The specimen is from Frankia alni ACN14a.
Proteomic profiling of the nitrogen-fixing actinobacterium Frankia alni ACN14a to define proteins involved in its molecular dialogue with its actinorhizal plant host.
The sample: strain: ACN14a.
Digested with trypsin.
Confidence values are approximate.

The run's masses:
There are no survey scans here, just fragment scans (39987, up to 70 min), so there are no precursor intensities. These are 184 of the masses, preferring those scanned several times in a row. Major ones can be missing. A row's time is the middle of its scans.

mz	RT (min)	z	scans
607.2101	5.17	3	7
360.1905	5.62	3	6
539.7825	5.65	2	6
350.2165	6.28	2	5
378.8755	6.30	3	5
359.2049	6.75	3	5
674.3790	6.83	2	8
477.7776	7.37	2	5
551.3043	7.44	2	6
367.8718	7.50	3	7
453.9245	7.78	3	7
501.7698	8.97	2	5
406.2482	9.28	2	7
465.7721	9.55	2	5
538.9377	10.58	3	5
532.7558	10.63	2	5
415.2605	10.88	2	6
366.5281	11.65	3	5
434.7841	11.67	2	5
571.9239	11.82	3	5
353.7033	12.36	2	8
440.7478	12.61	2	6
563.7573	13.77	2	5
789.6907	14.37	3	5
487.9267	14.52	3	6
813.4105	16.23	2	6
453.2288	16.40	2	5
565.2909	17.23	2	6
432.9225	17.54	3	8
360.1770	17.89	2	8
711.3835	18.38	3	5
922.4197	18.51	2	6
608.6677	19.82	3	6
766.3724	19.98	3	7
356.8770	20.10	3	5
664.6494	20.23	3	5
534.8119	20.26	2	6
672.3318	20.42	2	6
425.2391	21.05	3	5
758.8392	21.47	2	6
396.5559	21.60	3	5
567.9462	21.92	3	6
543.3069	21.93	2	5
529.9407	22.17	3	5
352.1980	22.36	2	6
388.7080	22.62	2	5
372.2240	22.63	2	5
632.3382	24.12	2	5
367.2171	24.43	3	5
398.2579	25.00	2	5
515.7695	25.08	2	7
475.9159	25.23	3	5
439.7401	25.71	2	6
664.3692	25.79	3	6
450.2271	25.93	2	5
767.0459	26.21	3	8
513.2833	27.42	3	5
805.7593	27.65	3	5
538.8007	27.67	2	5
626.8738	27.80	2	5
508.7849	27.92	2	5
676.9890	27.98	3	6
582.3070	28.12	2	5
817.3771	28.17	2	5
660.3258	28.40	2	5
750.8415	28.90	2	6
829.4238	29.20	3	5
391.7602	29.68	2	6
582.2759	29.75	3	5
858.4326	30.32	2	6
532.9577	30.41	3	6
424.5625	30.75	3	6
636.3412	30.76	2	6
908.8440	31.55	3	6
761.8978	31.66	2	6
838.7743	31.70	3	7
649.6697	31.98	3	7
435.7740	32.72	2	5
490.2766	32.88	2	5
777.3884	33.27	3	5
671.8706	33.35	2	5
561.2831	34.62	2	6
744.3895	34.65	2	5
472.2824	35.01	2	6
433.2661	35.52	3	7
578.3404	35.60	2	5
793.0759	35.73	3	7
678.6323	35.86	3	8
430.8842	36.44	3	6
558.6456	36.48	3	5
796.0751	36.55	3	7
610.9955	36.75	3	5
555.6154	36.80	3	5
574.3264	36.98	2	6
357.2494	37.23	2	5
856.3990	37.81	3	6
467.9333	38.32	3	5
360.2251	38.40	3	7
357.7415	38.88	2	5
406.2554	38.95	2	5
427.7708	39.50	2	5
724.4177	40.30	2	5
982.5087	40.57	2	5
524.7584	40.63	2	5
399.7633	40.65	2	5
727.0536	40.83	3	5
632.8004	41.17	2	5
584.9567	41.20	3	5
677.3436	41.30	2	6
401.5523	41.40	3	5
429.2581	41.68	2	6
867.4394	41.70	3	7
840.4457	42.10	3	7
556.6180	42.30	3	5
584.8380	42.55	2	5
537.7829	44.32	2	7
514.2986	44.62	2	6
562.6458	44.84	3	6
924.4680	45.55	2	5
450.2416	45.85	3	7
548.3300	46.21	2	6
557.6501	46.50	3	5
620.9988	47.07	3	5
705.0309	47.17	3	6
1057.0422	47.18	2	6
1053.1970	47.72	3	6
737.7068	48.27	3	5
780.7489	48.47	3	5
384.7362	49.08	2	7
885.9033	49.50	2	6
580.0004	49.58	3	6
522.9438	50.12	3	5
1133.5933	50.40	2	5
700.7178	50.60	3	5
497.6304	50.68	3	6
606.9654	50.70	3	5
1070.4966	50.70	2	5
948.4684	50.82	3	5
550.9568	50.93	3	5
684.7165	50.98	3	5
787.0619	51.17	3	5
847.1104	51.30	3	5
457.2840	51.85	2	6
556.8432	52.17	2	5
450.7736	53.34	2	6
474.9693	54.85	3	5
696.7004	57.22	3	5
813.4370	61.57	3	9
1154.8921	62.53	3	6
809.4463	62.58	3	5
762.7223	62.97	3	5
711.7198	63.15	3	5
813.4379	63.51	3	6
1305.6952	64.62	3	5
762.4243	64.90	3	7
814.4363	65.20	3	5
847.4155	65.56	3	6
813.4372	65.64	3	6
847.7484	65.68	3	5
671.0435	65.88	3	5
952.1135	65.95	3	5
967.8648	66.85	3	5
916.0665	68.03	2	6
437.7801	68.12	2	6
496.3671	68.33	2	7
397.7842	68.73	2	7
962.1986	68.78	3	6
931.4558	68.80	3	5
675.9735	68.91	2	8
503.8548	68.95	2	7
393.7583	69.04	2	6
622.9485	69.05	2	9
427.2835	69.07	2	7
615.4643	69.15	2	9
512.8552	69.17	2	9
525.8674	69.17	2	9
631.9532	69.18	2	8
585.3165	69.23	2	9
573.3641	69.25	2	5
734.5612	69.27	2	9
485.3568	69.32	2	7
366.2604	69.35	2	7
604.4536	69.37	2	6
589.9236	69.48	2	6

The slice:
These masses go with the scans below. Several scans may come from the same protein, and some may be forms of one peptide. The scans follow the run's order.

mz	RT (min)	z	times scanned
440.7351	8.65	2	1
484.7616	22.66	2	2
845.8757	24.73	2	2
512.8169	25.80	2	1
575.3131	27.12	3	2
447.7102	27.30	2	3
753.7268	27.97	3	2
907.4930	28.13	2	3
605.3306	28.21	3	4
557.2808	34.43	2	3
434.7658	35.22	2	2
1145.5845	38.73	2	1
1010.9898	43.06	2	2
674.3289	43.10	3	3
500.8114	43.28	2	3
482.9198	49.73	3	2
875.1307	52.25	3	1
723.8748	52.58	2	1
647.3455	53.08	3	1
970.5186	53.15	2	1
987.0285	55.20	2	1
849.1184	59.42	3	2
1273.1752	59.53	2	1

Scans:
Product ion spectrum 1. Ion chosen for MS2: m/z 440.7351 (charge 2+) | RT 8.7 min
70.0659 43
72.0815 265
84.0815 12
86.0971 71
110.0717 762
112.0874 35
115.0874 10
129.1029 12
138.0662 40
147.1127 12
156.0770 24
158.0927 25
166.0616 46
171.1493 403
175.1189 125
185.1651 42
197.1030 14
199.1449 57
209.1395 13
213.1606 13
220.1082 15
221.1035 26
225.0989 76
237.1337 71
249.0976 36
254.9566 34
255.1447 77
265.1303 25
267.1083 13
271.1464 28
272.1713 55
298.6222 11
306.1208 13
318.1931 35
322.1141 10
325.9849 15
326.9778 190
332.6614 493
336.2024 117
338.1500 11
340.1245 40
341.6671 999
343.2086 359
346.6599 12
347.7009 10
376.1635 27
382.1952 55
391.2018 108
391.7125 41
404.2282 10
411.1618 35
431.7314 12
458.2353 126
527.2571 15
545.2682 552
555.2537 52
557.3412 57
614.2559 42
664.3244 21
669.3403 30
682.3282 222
Peak identities:
m/z 341.6671: y6++
m/z 110.0717: H immonium
m/z 545.2682: y5
m/z 332.6614: y6-H2O++
m/z 171.1493: a2
m/z 343.2086: y3
m/z 72.0815: V immonium
m/z 682.3282: y6
m/z 458.2353: y4
m/z 175.1189: y1
m/z 336.2024: b3
m/z 391.2018: y7++
m/z 255.1447: y2-NH3
m/z 225.0989: int(HS)
m/z 237.1337: int(VH)
m/z 199.1449: b2
m/z 382.1952: y7-H2O++
m/z 272.1713: y2
m/z 70.0659: P immonium
m/z 340.1245: int(HSD)
m/z 411.1618: int(HSDA)
m/z 112.0874: R-NH3 immonium
m/z 318.1931: b3-H2O
m/z 158.0927: y1-NH3
m/z 527.2571: y5-H2O
m/z 197.1030: int(HS-CO)
m/z 209.1395: int(VH-CO)
m/z 431.7314: precursor-H2O++
m/z 322.1141: int(HSD-H2O)
Putative peptide: VVHSDAPR [99%]
Protein: Nitroreductase domain-containing protein (FRAAL1586, Q0RQD4)

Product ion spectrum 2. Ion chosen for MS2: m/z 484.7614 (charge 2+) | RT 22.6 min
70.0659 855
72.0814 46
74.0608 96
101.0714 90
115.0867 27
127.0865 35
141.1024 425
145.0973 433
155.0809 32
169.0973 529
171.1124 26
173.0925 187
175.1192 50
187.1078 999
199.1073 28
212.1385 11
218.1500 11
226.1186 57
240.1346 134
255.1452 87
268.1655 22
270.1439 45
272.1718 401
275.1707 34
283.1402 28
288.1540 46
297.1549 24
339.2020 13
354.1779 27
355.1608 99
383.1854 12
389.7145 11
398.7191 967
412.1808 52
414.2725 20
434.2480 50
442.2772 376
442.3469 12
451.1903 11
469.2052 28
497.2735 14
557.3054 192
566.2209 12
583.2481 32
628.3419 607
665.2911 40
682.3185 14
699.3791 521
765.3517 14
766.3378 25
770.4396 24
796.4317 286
Peak identities:
m/z 398.7191: y8++
m/z 70.0659: P immonium
m/z 628.3419: y6
m/z 169.0973: int(AP)
m/z 699.3791: y7
m/z 145.0973: a2
m/z 141.1024: int(AP-CO)
m/z 272.1718: y2
m/z 442.2772: y4
m/z 796.4317: y8
m/z 557.3054: y5
m/z 173.0925: b2
m/z 240.1346: int(APA)
m/z 355.1608: int(PAAD)
m/z 74.0608: a1
m/z 255.1452: y2-NH3
m/z 412.1808: int(PAADG)
m/z 175.1192: y1
m/z 270.1439: b3
m/z 155.0809: b2-H2O
m/z 171.1124: int(GI)
m/z 268.1655: int(GIP)
m/z 389.7145: y8-H2O++
Putative peptide: TAPAADGIPR [99%]
Protein: Nitroreductase domain-containing protein (FRAAL1586, Q0RQD4)
Probably mixed in: GPQADNVTPA (2+), giving y2 187.1078, b3 283.1402, y3 288.1540, b4 354.1779, b5 469.2052, b6 583.2481, b7 682.3185

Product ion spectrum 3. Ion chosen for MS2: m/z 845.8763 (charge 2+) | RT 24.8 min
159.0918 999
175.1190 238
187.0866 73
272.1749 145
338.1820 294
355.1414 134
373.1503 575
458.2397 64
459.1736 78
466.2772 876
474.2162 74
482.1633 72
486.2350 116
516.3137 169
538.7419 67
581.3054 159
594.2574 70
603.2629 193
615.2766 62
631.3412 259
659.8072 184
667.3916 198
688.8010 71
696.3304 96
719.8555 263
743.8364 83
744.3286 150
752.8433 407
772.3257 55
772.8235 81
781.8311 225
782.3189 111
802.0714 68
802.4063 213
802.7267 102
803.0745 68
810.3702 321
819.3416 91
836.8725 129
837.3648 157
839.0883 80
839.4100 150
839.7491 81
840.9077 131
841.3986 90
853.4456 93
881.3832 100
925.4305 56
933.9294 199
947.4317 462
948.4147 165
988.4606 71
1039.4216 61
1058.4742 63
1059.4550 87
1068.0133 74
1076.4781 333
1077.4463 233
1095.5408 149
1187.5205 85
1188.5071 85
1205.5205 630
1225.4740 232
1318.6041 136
Peak identities:
m/z 159.0918: W immonium
m/z 466.2772: y3
m/z 1205.5205: y9
m/z 373.1503: b3
m/z 947.4317: y7
m/z 752.8433: y11++
m/z 1076.4781: y8
m/z 810.3702: y6
m/z 1225.4740: b10
m/z 603.2629: y9++
m/z 659.8072: y10++
m/z 581.3054: y4
m/z 837.3648: precursor-NH3++
m/z 1318.6041: y10
m/z 355.1414: b3-H2O
m/z 836.8725: precursor-H2O++
m/z 486.2350: b4
m/z 881.3832: b7
m/z 696.3304: y5
m/z 1059.4550: y8-NH3
m/z 743.8364: y11-H2O++
m/z 772.8235: b12++
m/z 474.2162: y7++
m/z 482.1633: int(HNDD)
m/z 594.2574: y9-H2O++
m/z 538.7419: y8++
m/z 458.2397: a4
m/z 1058.4742: y8-H2O
m/z 615.2766: b5
Putative peptide: ADWIEEHNDDYRK [99%]
Protein: Nitroreductase domain-containing protein (FRAAL1586, Q0RQD4)

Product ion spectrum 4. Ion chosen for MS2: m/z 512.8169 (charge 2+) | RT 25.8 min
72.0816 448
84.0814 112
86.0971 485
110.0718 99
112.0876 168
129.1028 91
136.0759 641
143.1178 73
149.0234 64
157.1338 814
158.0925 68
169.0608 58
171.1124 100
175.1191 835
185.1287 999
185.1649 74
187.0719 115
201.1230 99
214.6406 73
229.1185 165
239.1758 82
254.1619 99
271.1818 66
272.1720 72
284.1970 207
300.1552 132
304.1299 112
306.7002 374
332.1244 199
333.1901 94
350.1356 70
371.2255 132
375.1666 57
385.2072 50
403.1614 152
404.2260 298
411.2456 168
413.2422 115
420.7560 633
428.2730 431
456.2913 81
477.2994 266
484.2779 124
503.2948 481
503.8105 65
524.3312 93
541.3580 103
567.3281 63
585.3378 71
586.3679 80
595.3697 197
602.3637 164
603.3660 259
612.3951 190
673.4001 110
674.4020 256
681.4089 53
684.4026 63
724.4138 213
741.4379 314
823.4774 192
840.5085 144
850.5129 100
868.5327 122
Peak identities:
m/z 185.1287: b2
m/z 175.1191: y1
m/z 157.1338: a2
m/z 420.7560: y7++
m/z 86.0971: L/I immonium
m/z 72.0816: V immonium
m/z 428.2730: y3
m/z 306.7002: y5++
m/z 741.4379: y6
m/z 477.2994: y8++
m/z 724.4138: y6-NH3
m/z 284.1970: b3
m/z 595.3697: y5-NH3
m/z 823.4774: y7-NH3
m/z 612.3951: y5
m/z 411.2456: y3-NH3
m/z 112.0876: R-NH3 immonium
m/z 229.1185: int(VE)
m/z 840.5085: y7
m/z 371.2255: y6++
m/z 300.1552: int(VEA)
m/z 484.2779: b5
m/z 413.2422: b4
m/z 541.3580: y4
m/z 850.5129: b8
m/z 201.1230: int(VE-CO)
m/z 254.1619: int(PR)
m/z 524.3312: y4-NH3
m/z 158.0925: y1-NH3
m/z 271.1818: y4++
m/z 503.8105: precursor-H2O++
Putative peptide: ALVEAIPRR [99%]
Protein: Nitroreductase domain-containing protein (FRAAL1586, Q0RQD4)
Probably mixed in: EGYAVVAASR (2+), giving b2 187.0719, y3 333.1901, b3 350.1356, y4 404.2260, y5 503.2948, y6 602.3637, y7 673.4001

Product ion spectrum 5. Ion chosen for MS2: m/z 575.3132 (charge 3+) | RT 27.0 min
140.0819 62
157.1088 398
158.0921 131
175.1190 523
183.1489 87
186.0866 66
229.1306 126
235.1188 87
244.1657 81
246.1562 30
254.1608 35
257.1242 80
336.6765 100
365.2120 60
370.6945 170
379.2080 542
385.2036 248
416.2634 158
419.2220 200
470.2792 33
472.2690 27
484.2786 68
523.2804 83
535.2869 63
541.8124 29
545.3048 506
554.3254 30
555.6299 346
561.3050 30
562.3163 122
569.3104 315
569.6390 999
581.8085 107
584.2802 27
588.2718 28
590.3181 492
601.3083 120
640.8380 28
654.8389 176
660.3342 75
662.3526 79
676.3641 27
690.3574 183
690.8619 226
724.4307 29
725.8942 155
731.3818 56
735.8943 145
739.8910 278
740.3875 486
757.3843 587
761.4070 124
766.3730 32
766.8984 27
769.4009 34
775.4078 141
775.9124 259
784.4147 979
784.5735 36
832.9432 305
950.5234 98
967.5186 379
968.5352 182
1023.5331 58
Peak identities:
m/z 569.6390: precursor-NH3+++
m/z 784.4147: y14++
m/z 757.3843: y7
m/z 379.2080: b6++
m/z 175.1190: y1
m/z 545.3048: y5
m/z 590.3181: b10++
m/z 740.3875: b6-NH3
m/z 157.1088: y1-H2O
m/z 967.5186: y9
m/z 569.3104: precursor-H2O+++
m/z 739.8910: b13++
m/z 775.9124: y14-NH3++
m/z 690.8619: b12++ isotope
m/z 419.2220: b7-NH3++
m/z 690.3574: b12++
m/z 654.8389: b11++
m/z 370.6945: b6-NH3++
m/z 416.2634: y4
m/z 735.8943: y13++
m/z 775.4078: b14++
m/z 158.0921: y1-NH3
m/z 229.1306: y2-NH3
m/z 562.3163: y10++
m/z 601.3083: b5
m/z 581.8085: b10-NH3++
m/z 950.5234: b8-NH3
m/z 523.2804: y14+++
m/z 662.3526: y12++
m/z 660.3342: y6
m/z 484.2786: b8++
m/z 731.3818: b13-NH3++
m/z 254.1608: b2
m/z 246.1562: y2
m/z 766.8984: b14-NH3++
m/z 584.2802: b5-NH3
m/z 472.2690: b4
Putative peptide: RPFAERPLPDEAVAR [99%]
Protein: Nitroreductase domain-containing protein (FRAAL1586, Q0RQD4)

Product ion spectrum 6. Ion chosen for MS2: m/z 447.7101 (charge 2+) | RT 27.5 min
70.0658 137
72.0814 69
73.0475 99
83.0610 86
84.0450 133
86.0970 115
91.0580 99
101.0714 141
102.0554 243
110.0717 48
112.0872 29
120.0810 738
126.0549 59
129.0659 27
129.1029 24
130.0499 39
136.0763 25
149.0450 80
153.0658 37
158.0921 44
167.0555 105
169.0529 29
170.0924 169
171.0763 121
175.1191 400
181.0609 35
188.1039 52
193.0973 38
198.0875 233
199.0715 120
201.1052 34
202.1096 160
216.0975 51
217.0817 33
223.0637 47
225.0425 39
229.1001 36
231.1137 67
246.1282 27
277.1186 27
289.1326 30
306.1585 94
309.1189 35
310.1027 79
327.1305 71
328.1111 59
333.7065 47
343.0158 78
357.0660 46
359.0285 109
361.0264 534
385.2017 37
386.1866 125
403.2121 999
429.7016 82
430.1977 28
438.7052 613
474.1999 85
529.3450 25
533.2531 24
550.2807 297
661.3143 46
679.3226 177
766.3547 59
Peak identities:
m/z 403.2121: y3
m/z 120.0810: F immonium
m/z 438.7052: precursor-H2O++
m/z 175.1191: y1
m/z 550.2807: y4
m/z 102.0554: E immonium
m/z 198.0875: b2-H2O
m/z 679.3226: y5
m/z 101.0714: a1
m/z 70.0658: P immonium
m/z 84.0450: E-H2O immonium
m/z 386.1866: y3-NH3
m/z 199.0715: b2-NH3
m/z 306.1585: y2
m/z 474.1999: b4-H2O
m/z 327.1305: b3-H2O
m/z 766.3547: y6
m/z 328.1111: b3-NH3
m/z 188.1039: a2
m/z 216.0975: b2
m/z 661.3143: y5-H2O
m/z 158.0921: y1-NH3
m/z 385.2017: y3-H2O
m/z 229.1001: int(PM)
m/z 201.1052: int(PM-CO)
m/z 217.0817: int(SE)
m/z 289.1326: y2-NH3
m/z 112.0872: R-NH3 immonium
m/z 277.1186: int(EF)
m/z 533.2531: y4-NH3
Putative peptide: QSEFPMR [99%]
Protein: Nitroreductase domain-containing protein (FRAAL1586, Q0RQD4)

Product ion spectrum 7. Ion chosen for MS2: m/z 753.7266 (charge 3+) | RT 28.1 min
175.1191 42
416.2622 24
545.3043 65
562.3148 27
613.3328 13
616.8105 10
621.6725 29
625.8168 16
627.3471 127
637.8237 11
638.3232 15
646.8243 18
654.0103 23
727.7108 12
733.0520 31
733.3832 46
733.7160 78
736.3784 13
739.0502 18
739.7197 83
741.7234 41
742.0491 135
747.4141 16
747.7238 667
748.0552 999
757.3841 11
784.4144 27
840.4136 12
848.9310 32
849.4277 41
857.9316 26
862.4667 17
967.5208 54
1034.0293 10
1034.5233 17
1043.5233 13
Against scan 5, this peptide measures about 535.24 Da heavier. Shared peaks include scan 5's y1, y4, y5, y7, y9, y10++ and y14++. Shifted by that mass, divided by the ion's charge: scan 5's b6++ to 646.8243 (b10++ here), b10++ to 857.9316 (b14++ here).
Peak identities:
m/z 748.0552: precursor-NH3+++
m/z 747.7238: precursor-H2O+++
m/z 627.3471: y16+++
m/z 545.3043: y5
m/z 967.5208: y9
m/z 175.1191: y1
m/z 849.4277: b14-NH3++
m/z 848.9310: b14-H2O++
m/z 784.4144: y14++
m/z 562.3148: y10++
m/z 857.9316: b14++
m/z 416.2622: y4
m/z 646.8243: b10++
m/z 1034.5233: b18-NH3++
m/z 862.4667: y15++
m/z 638.3232: b10-H2O++ isotope
m/z 757.3841: y7
m/z 637.8237: b10-H2O++
m/z 1034.0293: b18-H2O++
Putative peptide: YTDRRPFAERPLPDEAVAR [90%]
Protein: Nitroreductase domain-containing protein (FRAAL1586, Q0RQD4)

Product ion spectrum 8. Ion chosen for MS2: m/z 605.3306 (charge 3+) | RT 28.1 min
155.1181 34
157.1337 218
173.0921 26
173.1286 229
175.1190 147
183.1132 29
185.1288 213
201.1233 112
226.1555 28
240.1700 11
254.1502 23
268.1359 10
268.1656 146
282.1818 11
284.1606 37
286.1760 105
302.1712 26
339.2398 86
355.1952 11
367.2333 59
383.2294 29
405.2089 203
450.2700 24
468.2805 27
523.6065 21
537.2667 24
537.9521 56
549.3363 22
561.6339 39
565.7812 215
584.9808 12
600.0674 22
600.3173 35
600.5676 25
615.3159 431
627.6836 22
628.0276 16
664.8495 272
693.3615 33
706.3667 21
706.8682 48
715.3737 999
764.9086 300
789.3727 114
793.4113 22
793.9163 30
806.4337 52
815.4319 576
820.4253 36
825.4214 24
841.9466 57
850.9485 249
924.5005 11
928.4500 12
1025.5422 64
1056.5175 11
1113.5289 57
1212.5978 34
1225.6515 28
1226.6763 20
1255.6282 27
Peak identities:
m/z 715.3737: y13++
m/z 815.4319: y15++
m/z 615.3159: y11++
m/z 764.9086: y14++
m/z 664.8495: y12++
m/z 850.9485: y16++
m/z 173.1286: int(TV-CO)
m/z 157.1337: a2
m/z 565.7812: y10++
m/z 185.1288: b2
m/z 405.2089: y3
m/z 175.1190: y1
m/z 268.1656: b3-H2O
m/z 789.3727: y7
m/z 201.1233: int(TV)
m/z 286.1760: b3
m/z 367.2333: b4-H2O
m/z 1113.5289: y10-NH3
m/z 841.9466: y16-H2O++
m/z 806.4337: y15-H2O++
m/z 284.1606: int(TVT-H2O)
m/z 1212.5978: y11-NH3
m/z 183.1132: int(TV-H2O)
m/z 468.2805: b5-H2O
m/z 302.1712: int(TVT)
m/z 173.0921: int(AT)
m/z 537.2667: y9++
m/z 706.3667: y13-H2O++
m/z 928.4500: y8-NH3
Putative peptide: LATVTVVGQRPATDTER [99%]
Protein: Nitroreductase domain-containing protein (FRAAL1586, Q0RQD4)

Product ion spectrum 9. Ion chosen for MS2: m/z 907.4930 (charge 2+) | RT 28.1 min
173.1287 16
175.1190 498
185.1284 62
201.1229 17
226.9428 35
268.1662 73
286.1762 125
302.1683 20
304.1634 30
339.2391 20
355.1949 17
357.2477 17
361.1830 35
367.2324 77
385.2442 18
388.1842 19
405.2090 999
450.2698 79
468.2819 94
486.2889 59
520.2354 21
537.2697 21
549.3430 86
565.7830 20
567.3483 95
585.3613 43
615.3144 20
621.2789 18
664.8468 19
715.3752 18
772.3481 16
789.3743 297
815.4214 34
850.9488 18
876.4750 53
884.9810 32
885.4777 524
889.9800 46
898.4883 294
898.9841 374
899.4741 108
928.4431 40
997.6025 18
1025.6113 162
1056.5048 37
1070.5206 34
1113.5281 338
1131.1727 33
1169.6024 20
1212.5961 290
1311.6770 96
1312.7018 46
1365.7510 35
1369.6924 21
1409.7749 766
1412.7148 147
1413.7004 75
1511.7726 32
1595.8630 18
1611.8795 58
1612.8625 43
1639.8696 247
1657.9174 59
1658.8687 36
The same neutral mass as scan 8, at another charge and at about the same time. Shared peaks include scan 8's y3, y7, y9++, y10++, y11++, y12++, y13++ and y16++.
Peak identities:
m/z 405.2090: y3
m/z 1409.7749: b14
m/z 175.1190: y1
m/z 898.9841: precursor-NH3++
m/z 1113.5281: y10-NH3
m/z 789.3743: y7
m/z 898.4883: precursor-H2O++
m/z 1212.5961: y11-NH3
m/z 1639.8696: b16
m/z 1025.6113: b10
m/z 1412.7148: y13-NH3
m/z 286.1762: b3
m/z 567.3483: b6-H2O
m/z 468.2819: b5-H2O
m/z 367.2324: b4-H2O
m/z 268.1662: b3-H2O
m/z 185.1284: b2
m/z 486.2889: b5
m/z 1611.8795: a16
m/z 585.3613: b6
m/z 928.4431: y8-NH3
m/z 1056.5048: y9-NH3
m/z 1511.7726: y14-NH3
m/z 304.1634: y2
m/z 537.2697: y9++
m/z 520.2354: y4
m/z 302.1683: int(TVT)
m/z 615.3144: y11++
m/z 565.7830: y10++
m/z 388.1842: y3-NH3
m/z 664.8468: y12++
m/z 385.2442: b4
m/z 715.3752: y13++
m/z 850.9488: y16++
m/z 621.2789: y5
m/z 201.1229: int(TV)
m/z 357.2477: a4
m/z 772.3481: y7-NH3
m/z 173.1287: int(TV-CO)
Putative peptide: LATVTVVGQRPATDTER [99%]
Protein: Nitroreductase domain-containing protein (FRAAL1586, Q0RQD4)

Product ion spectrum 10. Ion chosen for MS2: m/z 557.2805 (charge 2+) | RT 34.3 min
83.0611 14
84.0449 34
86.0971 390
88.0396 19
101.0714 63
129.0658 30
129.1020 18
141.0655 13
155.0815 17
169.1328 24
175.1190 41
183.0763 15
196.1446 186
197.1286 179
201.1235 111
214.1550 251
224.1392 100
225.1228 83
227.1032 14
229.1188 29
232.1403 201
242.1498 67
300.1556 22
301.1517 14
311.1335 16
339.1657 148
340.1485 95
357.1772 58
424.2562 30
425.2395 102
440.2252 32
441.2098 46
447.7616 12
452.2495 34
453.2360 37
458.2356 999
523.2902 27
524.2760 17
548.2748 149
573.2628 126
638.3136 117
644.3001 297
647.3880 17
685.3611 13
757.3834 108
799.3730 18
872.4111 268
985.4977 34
Peak identities:
m/z 458.2356: y4
m/z 86.0971: L/I immonium
m/z 644.3001: y6
m/z 872.4111: y8
m/z 214.1550: a2
m/z 232.1403: y2
m/z 548.2748: precursor-H2O++
m/z 339.1657: b3-H2O
m/z 573.2628: y5
m/z 638.3136: b6-H2O
m/z 201.1235: int(LD-CO)
m/z 757.3834: y7
m/z 224.1392: b2-H2O
m/z 340.1485: b3-NH3
m/z 225.1228: b2-NH3
m/z 242.1498: b2
m/z 101.0714: a1
m/z 357.1772: b3
m/z 441.2098: y4-NH3
m/z 175.1190: y1
m/z 453.2360: b4-NH3
m/z 452.2495: b4-H2O
m/z 84.0449: E-H2O immonium
m/z 985.4977: y9
m/z 440.2252: y4-H2O
m/z 229.1188: int(LD)
m/z 523.2902: b5-H2O
m/z 300.1556: int(DIA)
m/z 88.0396: D immonium
m/z 524.2760: b5-NH3
m/z 227.1032: int(PE)
Putative peptide: QLDIADPEGR [99%]
Protein: Nitroreductase domain-containing protein (FRAAL1586, Q0RQD4)

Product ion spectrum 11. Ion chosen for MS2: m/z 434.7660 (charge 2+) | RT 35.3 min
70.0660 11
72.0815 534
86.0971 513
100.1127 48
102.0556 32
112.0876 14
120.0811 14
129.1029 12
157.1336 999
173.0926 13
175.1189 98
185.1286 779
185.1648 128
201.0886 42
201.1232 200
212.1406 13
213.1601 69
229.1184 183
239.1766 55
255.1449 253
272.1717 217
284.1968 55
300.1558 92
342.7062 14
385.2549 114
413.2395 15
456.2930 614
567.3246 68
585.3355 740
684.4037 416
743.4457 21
Against scan 4, the neutral mass is about 156.10 Da lighter. The peaks in common include scan 4's b2, b3, b4 and y1. Moved by the same mass: that scan's y3 to 272.1717 (y2 here), y4 to 385.2549 (y3 here), y5 to 456.2930 (y4 here), y6 to 585.3355 (y5 here), y7 to 684.4037 (y6 here).
Peak identities:
m/z 157.1336: a2
m/z 185.1286: b2
m/z 585.3355: y5
m/z 456.2930: y4
m/z 72.0815: V immonium
m/z 86.0971: L/I immonium
m/z 684.4037: y6
m/z 255.1449: y2-NH3
m/z 272.1717: y2
m/z 201.1232: int(VE-CO)
m/z 229.1184: int(VE)
m/z 185.1648: int(LV-CO)
m/z 385.2549: y3
m/z 175.1189: y1
m/z 300.1558: int(VEA)
m/z 213.1601: int(LV)
m/z 567.3246: y5-H2O
m/z 284.1968: b3
m/z 201.0886: int(EA)
m/z 102.0556: E immonium
m/z 413.2395: b4
m/z 112.0876: R-NH3 immonium
m/z 342.7062: y6++
m/z 173.0926: int(EA-CO)
m/z 70.0660: P immonium
Putative peptide: ALVEAIPR [99%]
Protein: Nitroreductase domain-containing protein (FRAAL1586, Q0RQD4)

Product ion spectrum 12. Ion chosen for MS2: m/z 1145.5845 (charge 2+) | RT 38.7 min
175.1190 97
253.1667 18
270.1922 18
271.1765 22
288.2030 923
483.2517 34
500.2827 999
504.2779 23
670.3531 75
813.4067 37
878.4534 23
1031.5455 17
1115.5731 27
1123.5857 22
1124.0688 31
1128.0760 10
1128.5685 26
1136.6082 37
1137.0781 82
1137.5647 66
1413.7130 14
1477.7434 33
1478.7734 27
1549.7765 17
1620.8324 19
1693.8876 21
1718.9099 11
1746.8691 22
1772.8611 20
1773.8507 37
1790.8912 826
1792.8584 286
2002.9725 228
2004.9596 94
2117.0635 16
Peak identities:
m/z 500.2827: y4
m/z 288.2030: y2
m/z 1790.8912: b17
m/z 2002.9725: b19
m/z 175.1190: y1
m/z 1137.0781: precursor-NH3++
m/z 670.3531: b6
m/z 813.4067: y7
m/z 1773.8507: b17-NH3
m/z 483.2517: y4-NH3
m/z 1477.7434: b14
m/z 878.4534: b8
m/z 271.1765: y2-NH3
m/z 1772.8611: b17-H2O
m/z 1620.8324: y15
m/z 270.1922: b2
m/z 253.1667: b2-NH3
m/z 1549.7765: y14
Putative peptide: LREAAEAHGAWLTAPTDPDLR [90%]
Protein: Nitroreductase domain-containing protein (FRAAL1586, Q0RQD4)

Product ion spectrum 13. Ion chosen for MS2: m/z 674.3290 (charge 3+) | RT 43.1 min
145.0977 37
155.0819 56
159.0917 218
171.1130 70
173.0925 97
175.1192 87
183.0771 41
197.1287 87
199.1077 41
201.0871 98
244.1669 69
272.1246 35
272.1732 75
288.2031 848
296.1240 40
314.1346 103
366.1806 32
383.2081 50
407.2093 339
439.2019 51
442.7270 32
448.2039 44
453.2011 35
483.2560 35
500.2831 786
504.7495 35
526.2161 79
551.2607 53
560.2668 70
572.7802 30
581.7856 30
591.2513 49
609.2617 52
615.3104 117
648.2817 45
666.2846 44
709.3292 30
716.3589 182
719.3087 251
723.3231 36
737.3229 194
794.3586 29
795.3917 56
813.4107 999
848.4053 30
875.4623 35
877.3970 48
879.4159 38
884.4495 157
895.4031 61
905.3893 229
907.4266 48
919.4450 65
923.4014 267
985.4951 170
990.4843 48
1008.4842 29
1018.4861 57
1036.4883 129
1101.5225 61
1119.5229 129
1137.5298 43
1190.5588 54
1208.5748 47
Against scan 12, the neutral mass is about 269.19 Da lighter. Recurring here: scan 12's y1, y2, y4 and y7. Moved by the same mass: scan 12's b8 to 609.2617 (b6 here), b14 to 1208.5748 (b12 here).
Peak identities:
m/z 813.4107: y7
m/z 288.2031: y2
m/z 500.2831: y4
m/z 407.2093: y7++
m/z 923.4014: b9
m/z 719.3087: b8-H2O
m/z 905.3893: b9-H2O
m/z 159.0917: W immonium
m/z 737.3229: b8
m/z 716.3589: y6
m/z 985.4951: y9
m/z 884.4495: y8
m/z 1119.5229: b11-H2O
m/z 1036.4883: b10
m/z 615.3104: y5
m/z 314.1346: int(PTD)
m/z 201.0871: b2
m/z 173.0925: a2
m/z 175.1192: y1
m/z 526.2161: int(PTDPD)
m/z 171.1130: int(PT-CO)
m/z 560.2668: b11-H2O++
m/z 895.4031: a9
m/z 1190.5588: b12-H2O
m/z 609.2617: b6
m/z 591.2513: b6-H2O
m/z 1208.5748: b12
m/z 666.2846: b7
m/z 1137.5298: b11
m/z 183.0771: b2-H2O
m/z 199.1077: int(PT)
m/z 296.1240: int(PTD-H2O)
m/z 272.1246: b3
m/z 483.2560: y4-NH3
m/z 453.2011: b9-H2O++
m/z 442.7270: y8++
m/z 709.3292: a8
m/z 1008.4842: a10
Putative peptide: EAAEAHGAWLTAPTDPDLR [99%]
Protein: Nitroreductase domain-containing protein (FRAAL1586, Q0RQD4)

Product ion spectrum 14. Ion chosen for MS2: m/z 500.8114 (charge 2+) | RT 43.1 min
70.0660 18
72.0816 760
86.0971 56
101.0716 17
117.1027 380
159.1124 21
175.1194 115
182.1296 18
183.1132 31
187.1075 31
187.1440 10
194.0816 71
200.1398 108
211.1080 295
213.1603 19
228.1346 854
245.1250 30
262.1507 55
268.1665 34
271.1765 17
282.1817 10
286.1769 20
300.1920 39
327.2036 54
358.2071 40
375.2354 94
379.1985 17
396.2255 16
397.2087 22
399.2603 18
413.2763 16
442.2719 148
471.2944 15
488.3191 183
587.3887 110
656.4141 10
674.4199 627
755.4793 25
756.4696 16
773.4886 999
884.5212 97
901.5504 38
Peak identities:
m/z 773.4886: y7
m/z 228.1346: b2
m/z 72.0816: V immonium
m/z 674.4199: y6
m/z 211.1080: b2-NH3
m/z 488.3191: y4
m/z 442.2719: y8-H2O++
m/z 175.1194: y1
m/z 587.3887: y5
m/z 200.1398: a2
m/z 884.5212: y8-NH3
m/z 375.2354: y3
m/z 86.0971: L/I immonium
m/z 262.1507: y2
m/z 327.2036: b3
m/z 358.2071: y3-NH3
m/z 300.1920: int(SVL)
m/z 901.5504: y8
m/z 268.1665: int(VSV-H2O)
m/z 187.1075: int(VS)
m/z 245.1250: y2-NH3
m/z 755.4793: y7-H2O
m/z 397.2087: b4-NH3
m/z 159.1124: int(VS-CO)
m/z 286.1769: int(VSV)
m/z 213.1603: int(VL)
m/z 399.2603: int(VSVL)
m/z 101.0716: Q immonium
m/z 756.4696: y7-NH3
m/z 396.2255: b4-H2O
m/z 413.2763: int(SVLL)
m/z 471.2944: y4-NH3
m/z 656.4141: y6-H2O
m/z 282.1817: int(SVL-H2O)
Putative peptide: VQVSVLLSR [99%]
Protein: Nitroreductase domain-containing protein (FRAAL1586, Q0RQD4)

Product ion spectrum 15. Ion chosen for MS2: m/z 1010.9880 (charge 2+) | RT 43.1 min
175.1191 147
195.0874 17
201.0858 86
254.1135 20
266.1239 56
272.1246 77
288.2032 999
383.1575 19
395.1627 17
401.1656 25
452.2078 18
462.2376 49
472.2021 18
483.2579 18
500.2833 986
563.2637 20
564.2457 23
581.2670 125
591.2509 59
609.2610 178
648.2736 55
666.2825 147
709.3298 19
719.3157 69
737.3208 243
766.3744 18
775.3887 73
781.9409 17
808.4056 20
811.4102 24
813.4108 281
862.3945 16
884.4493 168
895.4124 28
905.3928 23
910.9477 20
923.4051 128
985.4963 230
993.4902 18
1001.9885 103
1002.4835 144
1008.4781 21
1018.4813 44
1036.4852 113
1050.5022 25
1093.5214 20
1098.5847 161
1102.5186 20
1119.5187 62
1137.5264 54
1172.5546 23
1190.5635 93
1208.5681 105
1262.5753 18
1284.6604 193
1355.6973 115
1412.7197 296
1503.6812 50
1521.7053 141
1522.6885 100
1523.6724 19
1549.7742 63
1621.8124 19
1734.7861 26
Same neutral mass as scan 13, at another charge and at about the same time. Recurring here: that scan's b11, b12, y1, y2, y4, y7, y8 and y9.
Peak identities:
m/z 288.2032: y2
m/z 500.2833: y4
m/z 1412.7197: y13
m/z 813.4108: y7
m/z 737.3208: b8
m/z 985.4963: y9
m/z 1284.6604: y11
m/z 609.2610: b6
m/z 884.4493: y8
m/z 1098.5847: y10
m/z 175.1191: y1
m/z 666.2825: b7
m/z 1002.4835: precursor-NH3++
m/z 1521.7053: b15
m/z 923.4051: b9
m/z 581.2670: a6
m/z 1355.6973: y12
m/z 1036.4852: b10
m/z 1208.5681: b12
m/z 1001.9885: precursor-H2O++
m/z 1190.5635: b12-H2O
m/z 201.0858: b2
m/z 272.1246: b3
m/z 775.3887: y14++
m/z 719.3157: b8-H2O
m/z 1549.7742: y14
m/z 1119.5187: b11-H2O
m/z 591.2509: b6-H2O
m/z 266.1239: int(AHG)
m/z 648.2736: b7-H2O
m/z 1137.5264: b11
m/z 1503.6812: b15-H2O
m/z 1018.4813: b10-H2O
m/z 895.4124: a9
m/z 401.1656: b4
m/z 905.3928: b9-H2O
m/z 254.1135: b3-H2O
m/z 910.9477: y17++
m/z 383.1575: b4-H2O
m/z 709.3298: a8
m/z 472.2021: b5
m/z 452.2078: int(HGAW)
m/z 483.2579: y4-NH3
m/z 195.0874: int(HG)
Putative peptide: EAAEAHGAWLTAPTDPDLR [99%]
Protein: Nitroreductase domain-containing protein (FRAAL1586, Q0RQD4)

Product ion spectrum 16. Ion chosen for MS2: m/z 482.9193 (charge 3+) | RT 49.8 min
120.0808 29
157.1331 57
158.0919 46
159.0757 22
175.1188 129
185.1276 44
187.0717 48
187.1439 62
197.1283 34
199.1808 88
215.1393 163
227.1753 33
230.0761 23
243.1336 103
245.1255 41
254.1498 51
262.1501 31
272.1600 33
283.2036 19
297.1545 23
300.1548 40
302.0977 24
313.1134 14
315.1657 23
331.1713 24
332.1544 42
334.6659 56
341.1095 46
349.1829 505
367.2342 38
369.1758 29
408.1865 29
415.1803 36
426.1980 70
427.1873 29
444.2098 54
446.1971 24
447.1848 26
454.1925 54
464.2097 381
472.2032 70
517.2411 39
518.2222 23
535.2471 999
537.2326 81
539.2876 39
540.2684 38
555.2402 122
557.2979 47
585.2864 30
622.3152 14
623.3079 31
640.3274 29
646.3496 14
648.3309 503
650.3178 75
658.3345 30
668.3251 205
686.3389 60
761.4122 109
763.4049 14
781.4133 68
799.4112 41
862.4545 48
Peak identities:
m/z 535.2471: y5
m/z 349.1829: y3
m/z 648.3309: y6
m/z 464.2097: y4
m/z 668.3251: b7-H2O
m/z 215.1393: a2
m/z 175.1188: y1
m/z 761.4122: y7
m/z 243.1336: b2
m/z 199.1808: int(LI-CO)
m/z 472.2032: b5
m/z 781.4133: b8-H2O
m/z 686.3389: b7
m/z 157.1331: int(IA-CO)
m/z 454.1925: b5-H2O
m/z 444.2098: a5
m/z 862.4545: y8
m/z 187.0717: int(EG)
m/z 158.0919: y1-NH3
m/z 185.1276: int(IA)
m/z 332.1544: y3-NH3
m/z 245.1255: y2-NH3
m/z 799.4112: b8
m/z 300.1548: b3
m/z 517.2411: y5-H2O
m/z 415.1803: b4
m/z 272.1600: a3
m/z 227.1753: int(LI)
m/z 262.1501: y2
m/z 585.2864: b6
m/z 447.1848: y4-NH3
m/z 446.1971: y4-H2O
m/z 331.1713: y3-H2O
m/z 302.0977: int(EGD)
m/z 230.0761: int(GDG)
m/z 518.2222: y5-NH3
m/z 159.0757: int(EG-CO)
Putative peptide: LEGDGLTLIADSSR [99%]
Protein: Nitroreductase domain-containing protein (FRAAL1586, Q0RQD4)

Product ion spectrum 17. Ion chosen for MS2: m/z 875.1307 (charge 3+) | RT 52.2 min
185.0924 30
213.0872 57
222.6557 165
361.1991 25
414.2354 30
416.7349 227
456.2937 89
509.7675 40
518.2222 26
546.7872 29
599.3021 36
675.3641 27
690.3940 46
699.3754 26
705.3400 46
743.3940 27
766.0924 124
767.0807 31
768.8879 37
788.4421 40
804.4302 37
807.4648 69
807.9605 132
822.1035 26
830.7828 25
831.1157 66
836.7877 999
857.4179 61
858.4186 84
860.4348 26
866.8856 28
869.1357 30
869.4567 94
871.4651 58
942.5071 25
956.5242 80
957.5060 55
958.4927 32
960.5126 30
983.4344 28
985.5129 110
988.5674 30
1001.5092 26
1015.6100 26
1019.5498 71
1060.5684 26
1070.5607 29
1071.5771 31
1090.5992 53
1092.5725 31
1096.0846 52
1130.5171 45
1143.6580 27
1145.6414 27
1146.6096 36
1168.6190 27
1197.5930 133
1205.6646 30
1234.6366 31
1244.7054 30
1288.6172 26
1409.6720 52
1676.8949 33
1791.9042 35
Peak identities:
m/z 836.7877: y23+++
m/z 416.7349: y7++
m/z 222.6557: y3++
m/z 766.0924: y21+++
m/z 869.4567: precursor-NH3+++
m/z 956.5242: y18++
m/z 213.0872: b2
m/z 1090.5992: y20-NH3++
m/z 509.7675: y9++
m/z 804.4302: y22+++
m/z 1791.9042: b17
m/z 1676.8949: b16
m/z 1092.5725: b10
m/z 185.0924: a2
m/z 869.1357: precursor-H2O+++
m/z 1205.6646: b11
m/z 546.7872: b10++
m/z 1001.5092: y9-NH3
m/z 1288.6172: y12-NH3
Putative peptide: DPDVERPGILLIGTEADTTADRLR [90%]
Protein: Nitroreductase domain-containing protein (FRAAL1586, Q0RQD4)

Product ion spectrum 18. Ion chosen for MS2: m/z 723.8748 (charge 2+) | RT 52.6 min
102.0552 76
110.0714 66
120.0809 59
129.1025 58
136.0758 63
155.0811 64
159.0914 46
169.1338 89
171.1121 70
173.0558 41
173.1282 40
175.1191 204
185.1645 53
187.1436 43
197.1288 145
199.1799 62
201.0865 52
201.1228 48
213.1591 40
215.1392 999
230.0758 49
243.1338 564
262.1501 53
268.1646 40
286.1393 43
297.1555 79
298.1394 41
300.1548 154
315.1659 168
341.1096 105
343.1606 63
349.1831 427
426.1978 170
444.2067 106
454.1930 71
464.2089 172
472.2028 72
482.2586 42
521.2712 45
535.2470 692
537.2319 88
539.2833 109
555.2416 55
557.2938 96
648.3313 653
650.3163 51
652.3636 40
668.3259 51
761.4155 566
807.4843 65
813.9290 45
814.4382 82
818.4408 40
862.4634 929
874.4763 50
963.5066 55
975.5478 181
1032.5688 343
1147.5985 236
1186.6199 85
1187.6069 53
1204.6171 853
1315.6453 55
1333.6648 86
Same neutral mass as scan 16, at another charge, but 3 min later. The peaks in common include that scan's y1, y2, y3, y4, y5, y6, y7 and y8.
Peak identities:
m/z 215.1392: a2
m/z 862.4634: y8
m/z 1204.6171: y12
m/z 535.2470: y5
m/z 648.3313: y6
m/z 761.4155: y7
m/z 243.1338: b2
m/z 349.1831: y3
m/z 1032.5688: y10
m/z 1147.5985: y11
m/z 175.1191: y1
m/z 975.5478: y9
m/z 464.2089: y4
m/z 300.1548: b3
m/z 444.2067: a5
m/z 1333.6648: y13
m/z 102.0552: E immonium
m/z 472.2028: b5
m/z 454.1930: b5-H2O
m/z 171.1121: int(GL)
m/z 343.1606: int(GDGL)
m/z 1315.6453: y13-H2O
m/z 262.1501: y2
m/z 668.3259: b7-H2O
m/z 230.0758: int(GDG)
m/z 286.1393: int(DGL)
m/z 173.0558: int(GD)
Putative peptide: LEGDGLTLIADSSR [99%]
Protein: Nitroreductase domain-containing protein (FRAAL1586, Q0RQD4)

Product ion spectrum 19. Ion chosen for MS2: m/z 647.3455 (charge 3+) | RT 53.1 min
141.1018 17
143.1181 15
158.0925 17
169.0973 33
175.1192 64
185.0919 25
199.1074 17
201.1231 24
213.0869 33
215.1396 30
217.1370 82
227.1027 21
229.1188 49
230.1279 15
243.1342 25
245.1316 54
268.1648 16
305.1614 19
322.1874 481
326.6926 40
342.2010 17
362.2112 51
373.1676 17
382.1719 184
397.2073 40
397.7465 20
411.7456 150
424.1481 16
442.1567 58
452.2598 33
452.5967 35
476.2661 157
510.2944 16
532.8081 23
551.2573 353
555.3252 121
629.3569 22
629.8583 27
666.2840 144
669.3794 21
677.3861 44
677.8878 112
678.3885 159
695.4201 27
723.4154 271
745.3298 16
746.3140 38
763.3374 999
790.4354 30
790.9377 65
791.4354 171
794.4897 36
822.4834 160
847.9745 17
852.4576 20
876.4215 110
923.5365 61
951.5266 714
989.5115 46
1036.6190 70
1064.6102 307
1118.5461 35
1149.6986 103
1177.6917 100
Peak identities:
m/z 763.3374: y7
m/z 951.5266: b9
m/z 322.1874: y2
m/z 551.2573: y5
m/z 1064.6102: b10
m/z 723.4154: b7
m/z 382.1719: y7++
m/z 822.4834: b8
m/z 476.2661: b9++
m/z 411.7456: b8++
m/z 666.2840: y6
m/z 555.3252: b5
m/z 876.4215: y8
m/z 1149.6986: a11
m/z 1177.6917: b11
m/z 1036.6190: a10
m/z 175.1192: y1
m/z 923.5365: a9
m/z 442.1567: int(PDGGD)
m/z 362.2112: b7++
m/z 229.1188: int(VE)
m/z 989.5115: y9
m/z 397.2073: int(GLEP)
m/z 326.6926: b6++
m/z 746.3140: y7-NH3
m/z 794.4897: a8
m/z 1118.5461: y10
m/z 213.0869: int(PD)
m/z 169.0973: int(PA)
m/z 215.1396: int(LE-CO)
m/z 695.4201: a7
m/z 185.0919: int(PD-CO)
m/z 243.1342: int(LE)
m/z 201.1231: int(VE-CO)
m/z 532.8081: b10++
m/z 227.1027: int(EP)
m/z 305.1614: y2-NH3
m/z 342.2010: int(VEL)
m/z 158.0925: y1-NH3
m/z 373.1676: y7-H2O++
m/z 199.1074: int(EP-CO)
m/z 141.1018: int(PA-CO)
m/z 268.1648: int(PAV)
m/z 745.3298: y7-H2O
m/z 510.2944: int(PAVEL)
Putative peptide: VRGLEPAVELLPDGGDFR [99%]
Protein: Nitroreductase domain-containing protein (FRAAL1586, Q0RQD4)

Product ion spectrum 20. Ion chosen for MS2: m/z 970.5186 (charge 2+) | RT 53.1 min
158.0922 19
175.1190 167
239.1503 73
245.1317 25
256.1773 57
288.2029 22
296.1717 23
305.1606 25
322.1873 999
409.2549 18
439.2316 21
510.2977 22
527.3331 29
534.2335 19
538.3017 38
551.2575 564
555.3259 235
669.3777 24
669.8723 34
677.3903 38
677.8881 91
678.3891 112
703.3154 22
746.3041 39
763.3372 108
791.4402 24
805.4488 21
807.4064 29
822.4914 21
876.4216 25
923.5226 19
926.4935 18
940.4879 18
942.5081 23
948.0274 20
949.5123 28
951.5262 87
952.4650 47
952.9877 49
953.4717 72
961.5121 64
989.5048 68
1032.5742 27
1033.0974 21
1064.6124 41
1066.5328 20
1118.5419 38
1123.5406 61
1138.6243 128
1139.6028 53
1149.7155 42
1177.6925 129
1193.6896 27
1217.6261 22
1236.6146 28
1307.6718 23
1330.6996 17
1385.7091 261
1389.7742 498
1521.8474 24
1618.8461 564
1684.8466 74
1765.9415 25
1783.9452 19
The same neutral mass as scan 19, in a different charge state and at about the same time. The peaks in common include that scan's b11, y1, y2, y5, y7, y8, y9 and y10.
Peak identities:
m/z 322.1873: y2
m/z 551.2575: y5
m/z 1618.8461: b16
m/z 1389.7742: b13
m/z 1385.7091: y13
m/z 555.3259: b5
m/z 175.1190: y1
m/z 1177.6925: b11
m/z 763.3372: y7
m/z 951.5262: b9
m/z 1684.8466: y16
m/z 239.1503: b2-NH3
m/z 989.5048: y9
m/z 961.5121: precursor-H2O++
m/z 256.1773: b2
m/z 1064.6124: b10
m/z 746.3041: y7-NH3
m/z 538.3017: b5-NH3
m/z 1118.5419: y10
m/z 527.3331: a5
m/z 876.4216: y8
m/z 305.1606: y2-NH3
m/z 296.1717: b3-NH3
m/z 1217.6261: y11
m/z 822.4914: b8
m/z 534.2335: y5-NH3
m/z 158.0922: y1-NH3
m/z 409.2549: b4-NH3
Putative peptide: VRGLEPAVELLPDGGDFR [99%]
Protein: Nitroreductase domain-containing protein (FRAAL1586, Q0RQD4)

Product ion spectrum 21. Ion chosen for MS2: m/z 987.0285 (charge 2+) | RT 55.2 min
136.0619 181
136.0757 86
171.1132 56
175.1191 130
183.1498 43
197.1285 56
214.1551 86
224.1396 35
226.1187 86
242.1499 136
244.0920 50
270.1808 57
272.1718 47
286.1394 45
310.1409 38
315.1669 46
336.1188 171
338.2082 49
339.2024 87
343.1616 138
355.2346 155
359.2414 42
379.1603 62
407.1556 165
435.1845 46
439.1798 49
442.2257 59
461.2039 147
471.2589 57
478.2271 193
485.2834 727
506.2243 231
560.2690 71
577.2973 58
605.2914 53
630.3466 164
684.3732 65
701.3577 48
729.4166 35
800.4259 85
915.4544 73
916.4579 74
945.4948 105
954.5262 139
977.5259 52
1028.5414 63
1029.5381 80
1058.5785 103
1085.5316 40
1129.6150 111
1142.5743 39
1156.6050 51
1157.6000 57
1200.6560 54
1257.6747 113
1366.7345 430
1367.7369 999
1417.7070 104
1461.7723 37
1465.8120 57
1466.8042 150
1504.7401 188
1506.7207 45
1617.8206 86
Peak identities:
m/z 1504.7401: y14
m/z 355.2346: b3
m/z 242.1499: b2
m/z 175.1191: y1
m/z 1257.6747: y12
m/z 1129.6150: y10
m/z 945.4948: y8
m/z 1417.7070: y13
m/z 1058.5785: y9
m/z 1617.8206: y15
m/z 214.1551: a2
m/z 1200.6560: y11
m/z 977.5259: precursor-H2O++
m/z 338.2082: b3-NH3
m/z 359.2414: y3
m/z 224.1396: b2-H2O
Putative peptide: QLLLSC[Carbamidomethyl]GAALC[Carbamidomethyl]NAQLALR selected as M+1 [99%]
Protein: Nitroreductase domain-containing protein (FRAAL1586, Q0RQD4)

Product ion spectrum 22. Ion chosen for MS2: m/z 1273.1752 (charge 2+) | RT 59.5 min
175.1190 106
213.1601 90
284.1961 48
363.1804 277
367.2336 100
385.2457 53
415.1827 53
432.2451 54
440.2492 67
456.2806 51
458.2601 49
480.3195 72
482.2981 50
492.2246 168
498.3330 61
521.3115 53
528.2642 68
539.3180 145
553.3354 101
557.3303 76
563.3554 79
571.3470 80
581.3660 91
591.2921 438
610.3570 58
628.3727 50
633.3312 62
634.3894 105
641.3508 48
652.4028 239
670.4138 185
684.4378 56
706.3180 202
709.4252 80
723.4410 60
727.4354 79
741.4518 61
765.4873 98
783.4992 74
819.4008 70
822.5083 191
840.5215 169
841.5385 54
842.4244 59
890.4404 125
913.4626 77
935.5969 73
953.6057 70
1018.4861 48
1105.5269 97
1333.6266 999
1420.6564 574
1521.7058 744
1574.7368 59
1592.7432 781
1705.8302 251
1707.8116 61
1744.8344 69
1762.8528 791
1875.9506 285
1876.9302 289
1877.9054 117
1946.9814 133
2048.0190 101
Peak identities:
m/z 1333.6266: y12
m/z 1762.8528: y17
m/z 1592.7432: y15
m/z 1521.7058: y14
m/z 1420.6564: y13
m/z 591.2921: y5
m/z 1875.9506: y18
m/z 363.1804: y3
m/z 1705.8302: y16
m/z 652.4028: b7-H2O
m/z 706.3180: y6
m/z 822.5083: b9-H2O
m/z 670.4138: b7
m/z 840.5215: b9
m/z 492.2246: y4
m/z 1946.9814: y19
m/z 890.4404: y8
m/z 175.1190: y1
m/z 2048.0190: y20
m/z 765.4873: b8-H2O
m/z 1105.5269: y10
m/z 581.3660: b6-H2O
m/z 213.1601: b2
m/z 783.4992: b8
m/z 935.5969: b10-H2O
m/z 480.3195: b5-H2O
m/z 819.4008: y7
m/z 953.6057: b10
m/z 1744.8344: y17-H2O
m/z 498.3330: b5
m/z 1574.7368: y15-H2O
m/z 284.1961: int(LGL)
Putative peptide: VLLTATALGLATSPMSQAIDVEGMR [99%]
Protein: Nitroreductase domain-containing protein (FRAAL1586, Q0RQD4)

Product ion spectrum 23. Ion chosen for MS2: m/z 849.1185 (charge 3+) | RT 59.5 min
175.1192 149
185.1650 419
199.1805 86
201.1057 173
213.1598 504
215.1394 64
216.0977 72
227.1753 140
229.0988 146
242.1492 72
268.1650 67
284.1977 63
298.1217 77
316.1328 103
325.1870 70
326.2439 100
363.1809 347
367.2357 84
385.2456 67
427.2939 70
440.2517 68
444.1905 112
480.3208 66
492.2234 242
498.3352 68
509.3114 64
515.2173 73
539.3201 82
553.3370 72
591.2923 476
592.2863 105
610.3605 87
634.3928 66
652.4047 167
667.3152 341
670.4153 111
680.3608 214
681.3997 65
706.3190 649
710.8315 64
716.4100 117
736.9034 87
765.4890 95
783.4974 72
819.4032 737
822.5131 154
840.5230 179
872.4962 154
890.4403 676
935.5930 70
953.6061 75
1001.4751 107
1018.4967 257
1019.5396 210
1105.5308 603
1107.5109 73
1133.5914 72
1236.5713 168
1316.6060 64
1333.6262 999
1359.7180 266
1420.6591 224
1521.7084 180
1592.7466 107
Same neutral mass as scan 22, in a different charge state and at about the same time. The peaks in common include that scan's y6, y7, y8, y10, y12, y13, y14 and y15.
Peak identities:
m/z 1333.6262: y12
m/z 819.4032: y7
m/z 890.4403: y8
m/z 706.3190: y6
m/z 1105.5308: y10
m/z 213.1598: b2
m/z 591.2923: y5
m/z 185.1650: a2
m/z 363.1809: y3
m/z 667.3152: y12++
m/z 1018.4967: y9
m/z 492.2234: y4
m/z 1420.6591: y13
m/z 1521.7084: y14
m/z 840.5230: b9
m/z 201.1057: int(PM-CO)
m/z 1236.5713: y11
m/z 652.4047: b7-H2O
m/z 822.5131: b9-H2O
m/z 175.1192: y1
m/z 229.0988: int(PM)
m/z 227.1753: int(LL)
m/z 444.1905: int(PMSQ)
m/z 670.4153: b7
m/z 1001.4751: y9-NH3
m/z 1592.7466: y15
m/z 316.1328: int(SPM)
m/z 326.2439: b3
m/z 765.4890: b8-H2O
m/z 199.1805: int(LL-CO)
m/z 298.1217: int(SPM-H2O)
m/z 953.6061: b10
m/z 242.1492: int(ALG)
m/z 783.4974: b8
m/z 216.0977: int(SQ)
m/z 935.5930: b10-H2O
m/z 427.2939: b4
m/z 480.3208: b5-H2O
m/z 1316.6060: y12-NH3
m/z 215.1394: int(LT)
m/z 710.8315: y13++
m/z 284.1977: int(LGL)
Putative peptide: VLLTATALGLATSPMSQAIDVEGMR [99%]
Protein: Nitroreductase domain-containing protein (FRAAL1586, Q0RQD4)

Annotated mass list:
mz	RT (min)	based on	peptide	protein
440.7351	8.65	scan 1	VVHSDAPR	Nitroreductase domain-containing protein (Q0RQD4)
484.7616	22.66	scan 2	TAPAADGIPR	Nitroreductase domain-containing protein (Q0RQD4)
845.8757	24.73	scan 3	ADWIEEHNDDYRK	Nitroreductase domain-containing protein (Q0RQD4)
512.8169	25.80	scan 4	ALVEAIPRR	Nitroreductase domain-containing protein (Q0RQD4)
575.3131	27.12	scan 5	RPFAERPLPDEAVAR	Nitroreductase domain-containing protein (Q0RQD4)
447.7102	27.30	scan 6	QSEFPMR	Nitroreductase domain-containing protein (Q0RQD4)
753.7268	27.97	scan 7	YTDRRPFAERPLPDEAVAR	Nitroreductase domain-containing protein (Q0RQD4)
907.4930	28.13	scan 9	LATVTVVGQRPATDTER	Nitroreductase domain-containing protein (Q0RQD4)
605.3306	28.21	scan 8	LATVTVVGQRPATDTER	Nitroreductase domain-containing protein (Q0RQD4)
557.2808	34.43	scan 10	QLDIADPEGR	Nitroreductase domain-containing protein (Q0RQD4)
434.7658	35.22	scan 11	ALVEAIPR	Nitroreductase domain-containing protein (Q0RQD4)
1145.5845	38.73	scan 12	LREAAEAHGAWLTAPTDPDLR	Nitroreductase domain-containing protein (Q0RQD4)
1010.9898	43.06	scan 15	EAAEAHGAWLTAPTDPDLR	Nitroreductase domain-containing protein (Q0RQD4)
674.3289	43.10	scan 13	EAAEAHGAWLTAPTDPDLR	Nitroreductase domain-containing protein (Q0RQD4)
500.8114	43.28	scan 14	VQVSVLLSR	Nitroreductase domain-containing protein (Q0RQD4)
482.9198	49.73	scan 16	LEGDGLTLIADSSR	Nitroreductase domain-containing protein (Q0RQD4)
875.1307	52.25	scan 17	DPDVERPGILLIGTEADTTADRLR	Nitroreductase domain-containing protein (Q0RQD4)
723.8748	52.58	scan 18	LEGDGLTLIADSSR	Nitroreductase domain-containing protein (Q0RQD4)
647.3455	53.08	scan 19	VRGLEPAVELLPDGGDFR	Nitroreductase domain-containing protein (Q0RQD4)
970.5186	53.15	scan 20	VRGLEPAVELLPDGGDFR	Nitroreductase domain-containing protein (Q0RQD4)
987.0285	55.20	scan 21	QLLLSC[Carbamidomethyl]GAALC[Carbamidomethyl]NAQLALR selected as M+1	Nitroreductase domain-containing protein (Q0RQD4)
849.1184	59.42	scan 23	VLLTATALGLATSPMSQAIDVEGMR	Nitroreductase domain-containing protein (Q0RQD4)
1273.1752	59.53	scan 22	VLLTATALGLATSPMSQAIDVEGMR	Nitroreductase domain-containing protein (Q0RQD4)

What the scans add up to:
- Scans 1, 2, 3, 4, 5, 6, 7, 8, 9, 10, 11, 12, 13, 14, 15, 16, 17, 18, 19, 20, 21, 22 and 23: 18 peptides of Nitroreductase domain-containing protein (FRAAL1586, Q0RQD4). These scans cover residues 21-80, 84-171, 179-188, 191-205, 219-242 and 250-274 of its 324 residues.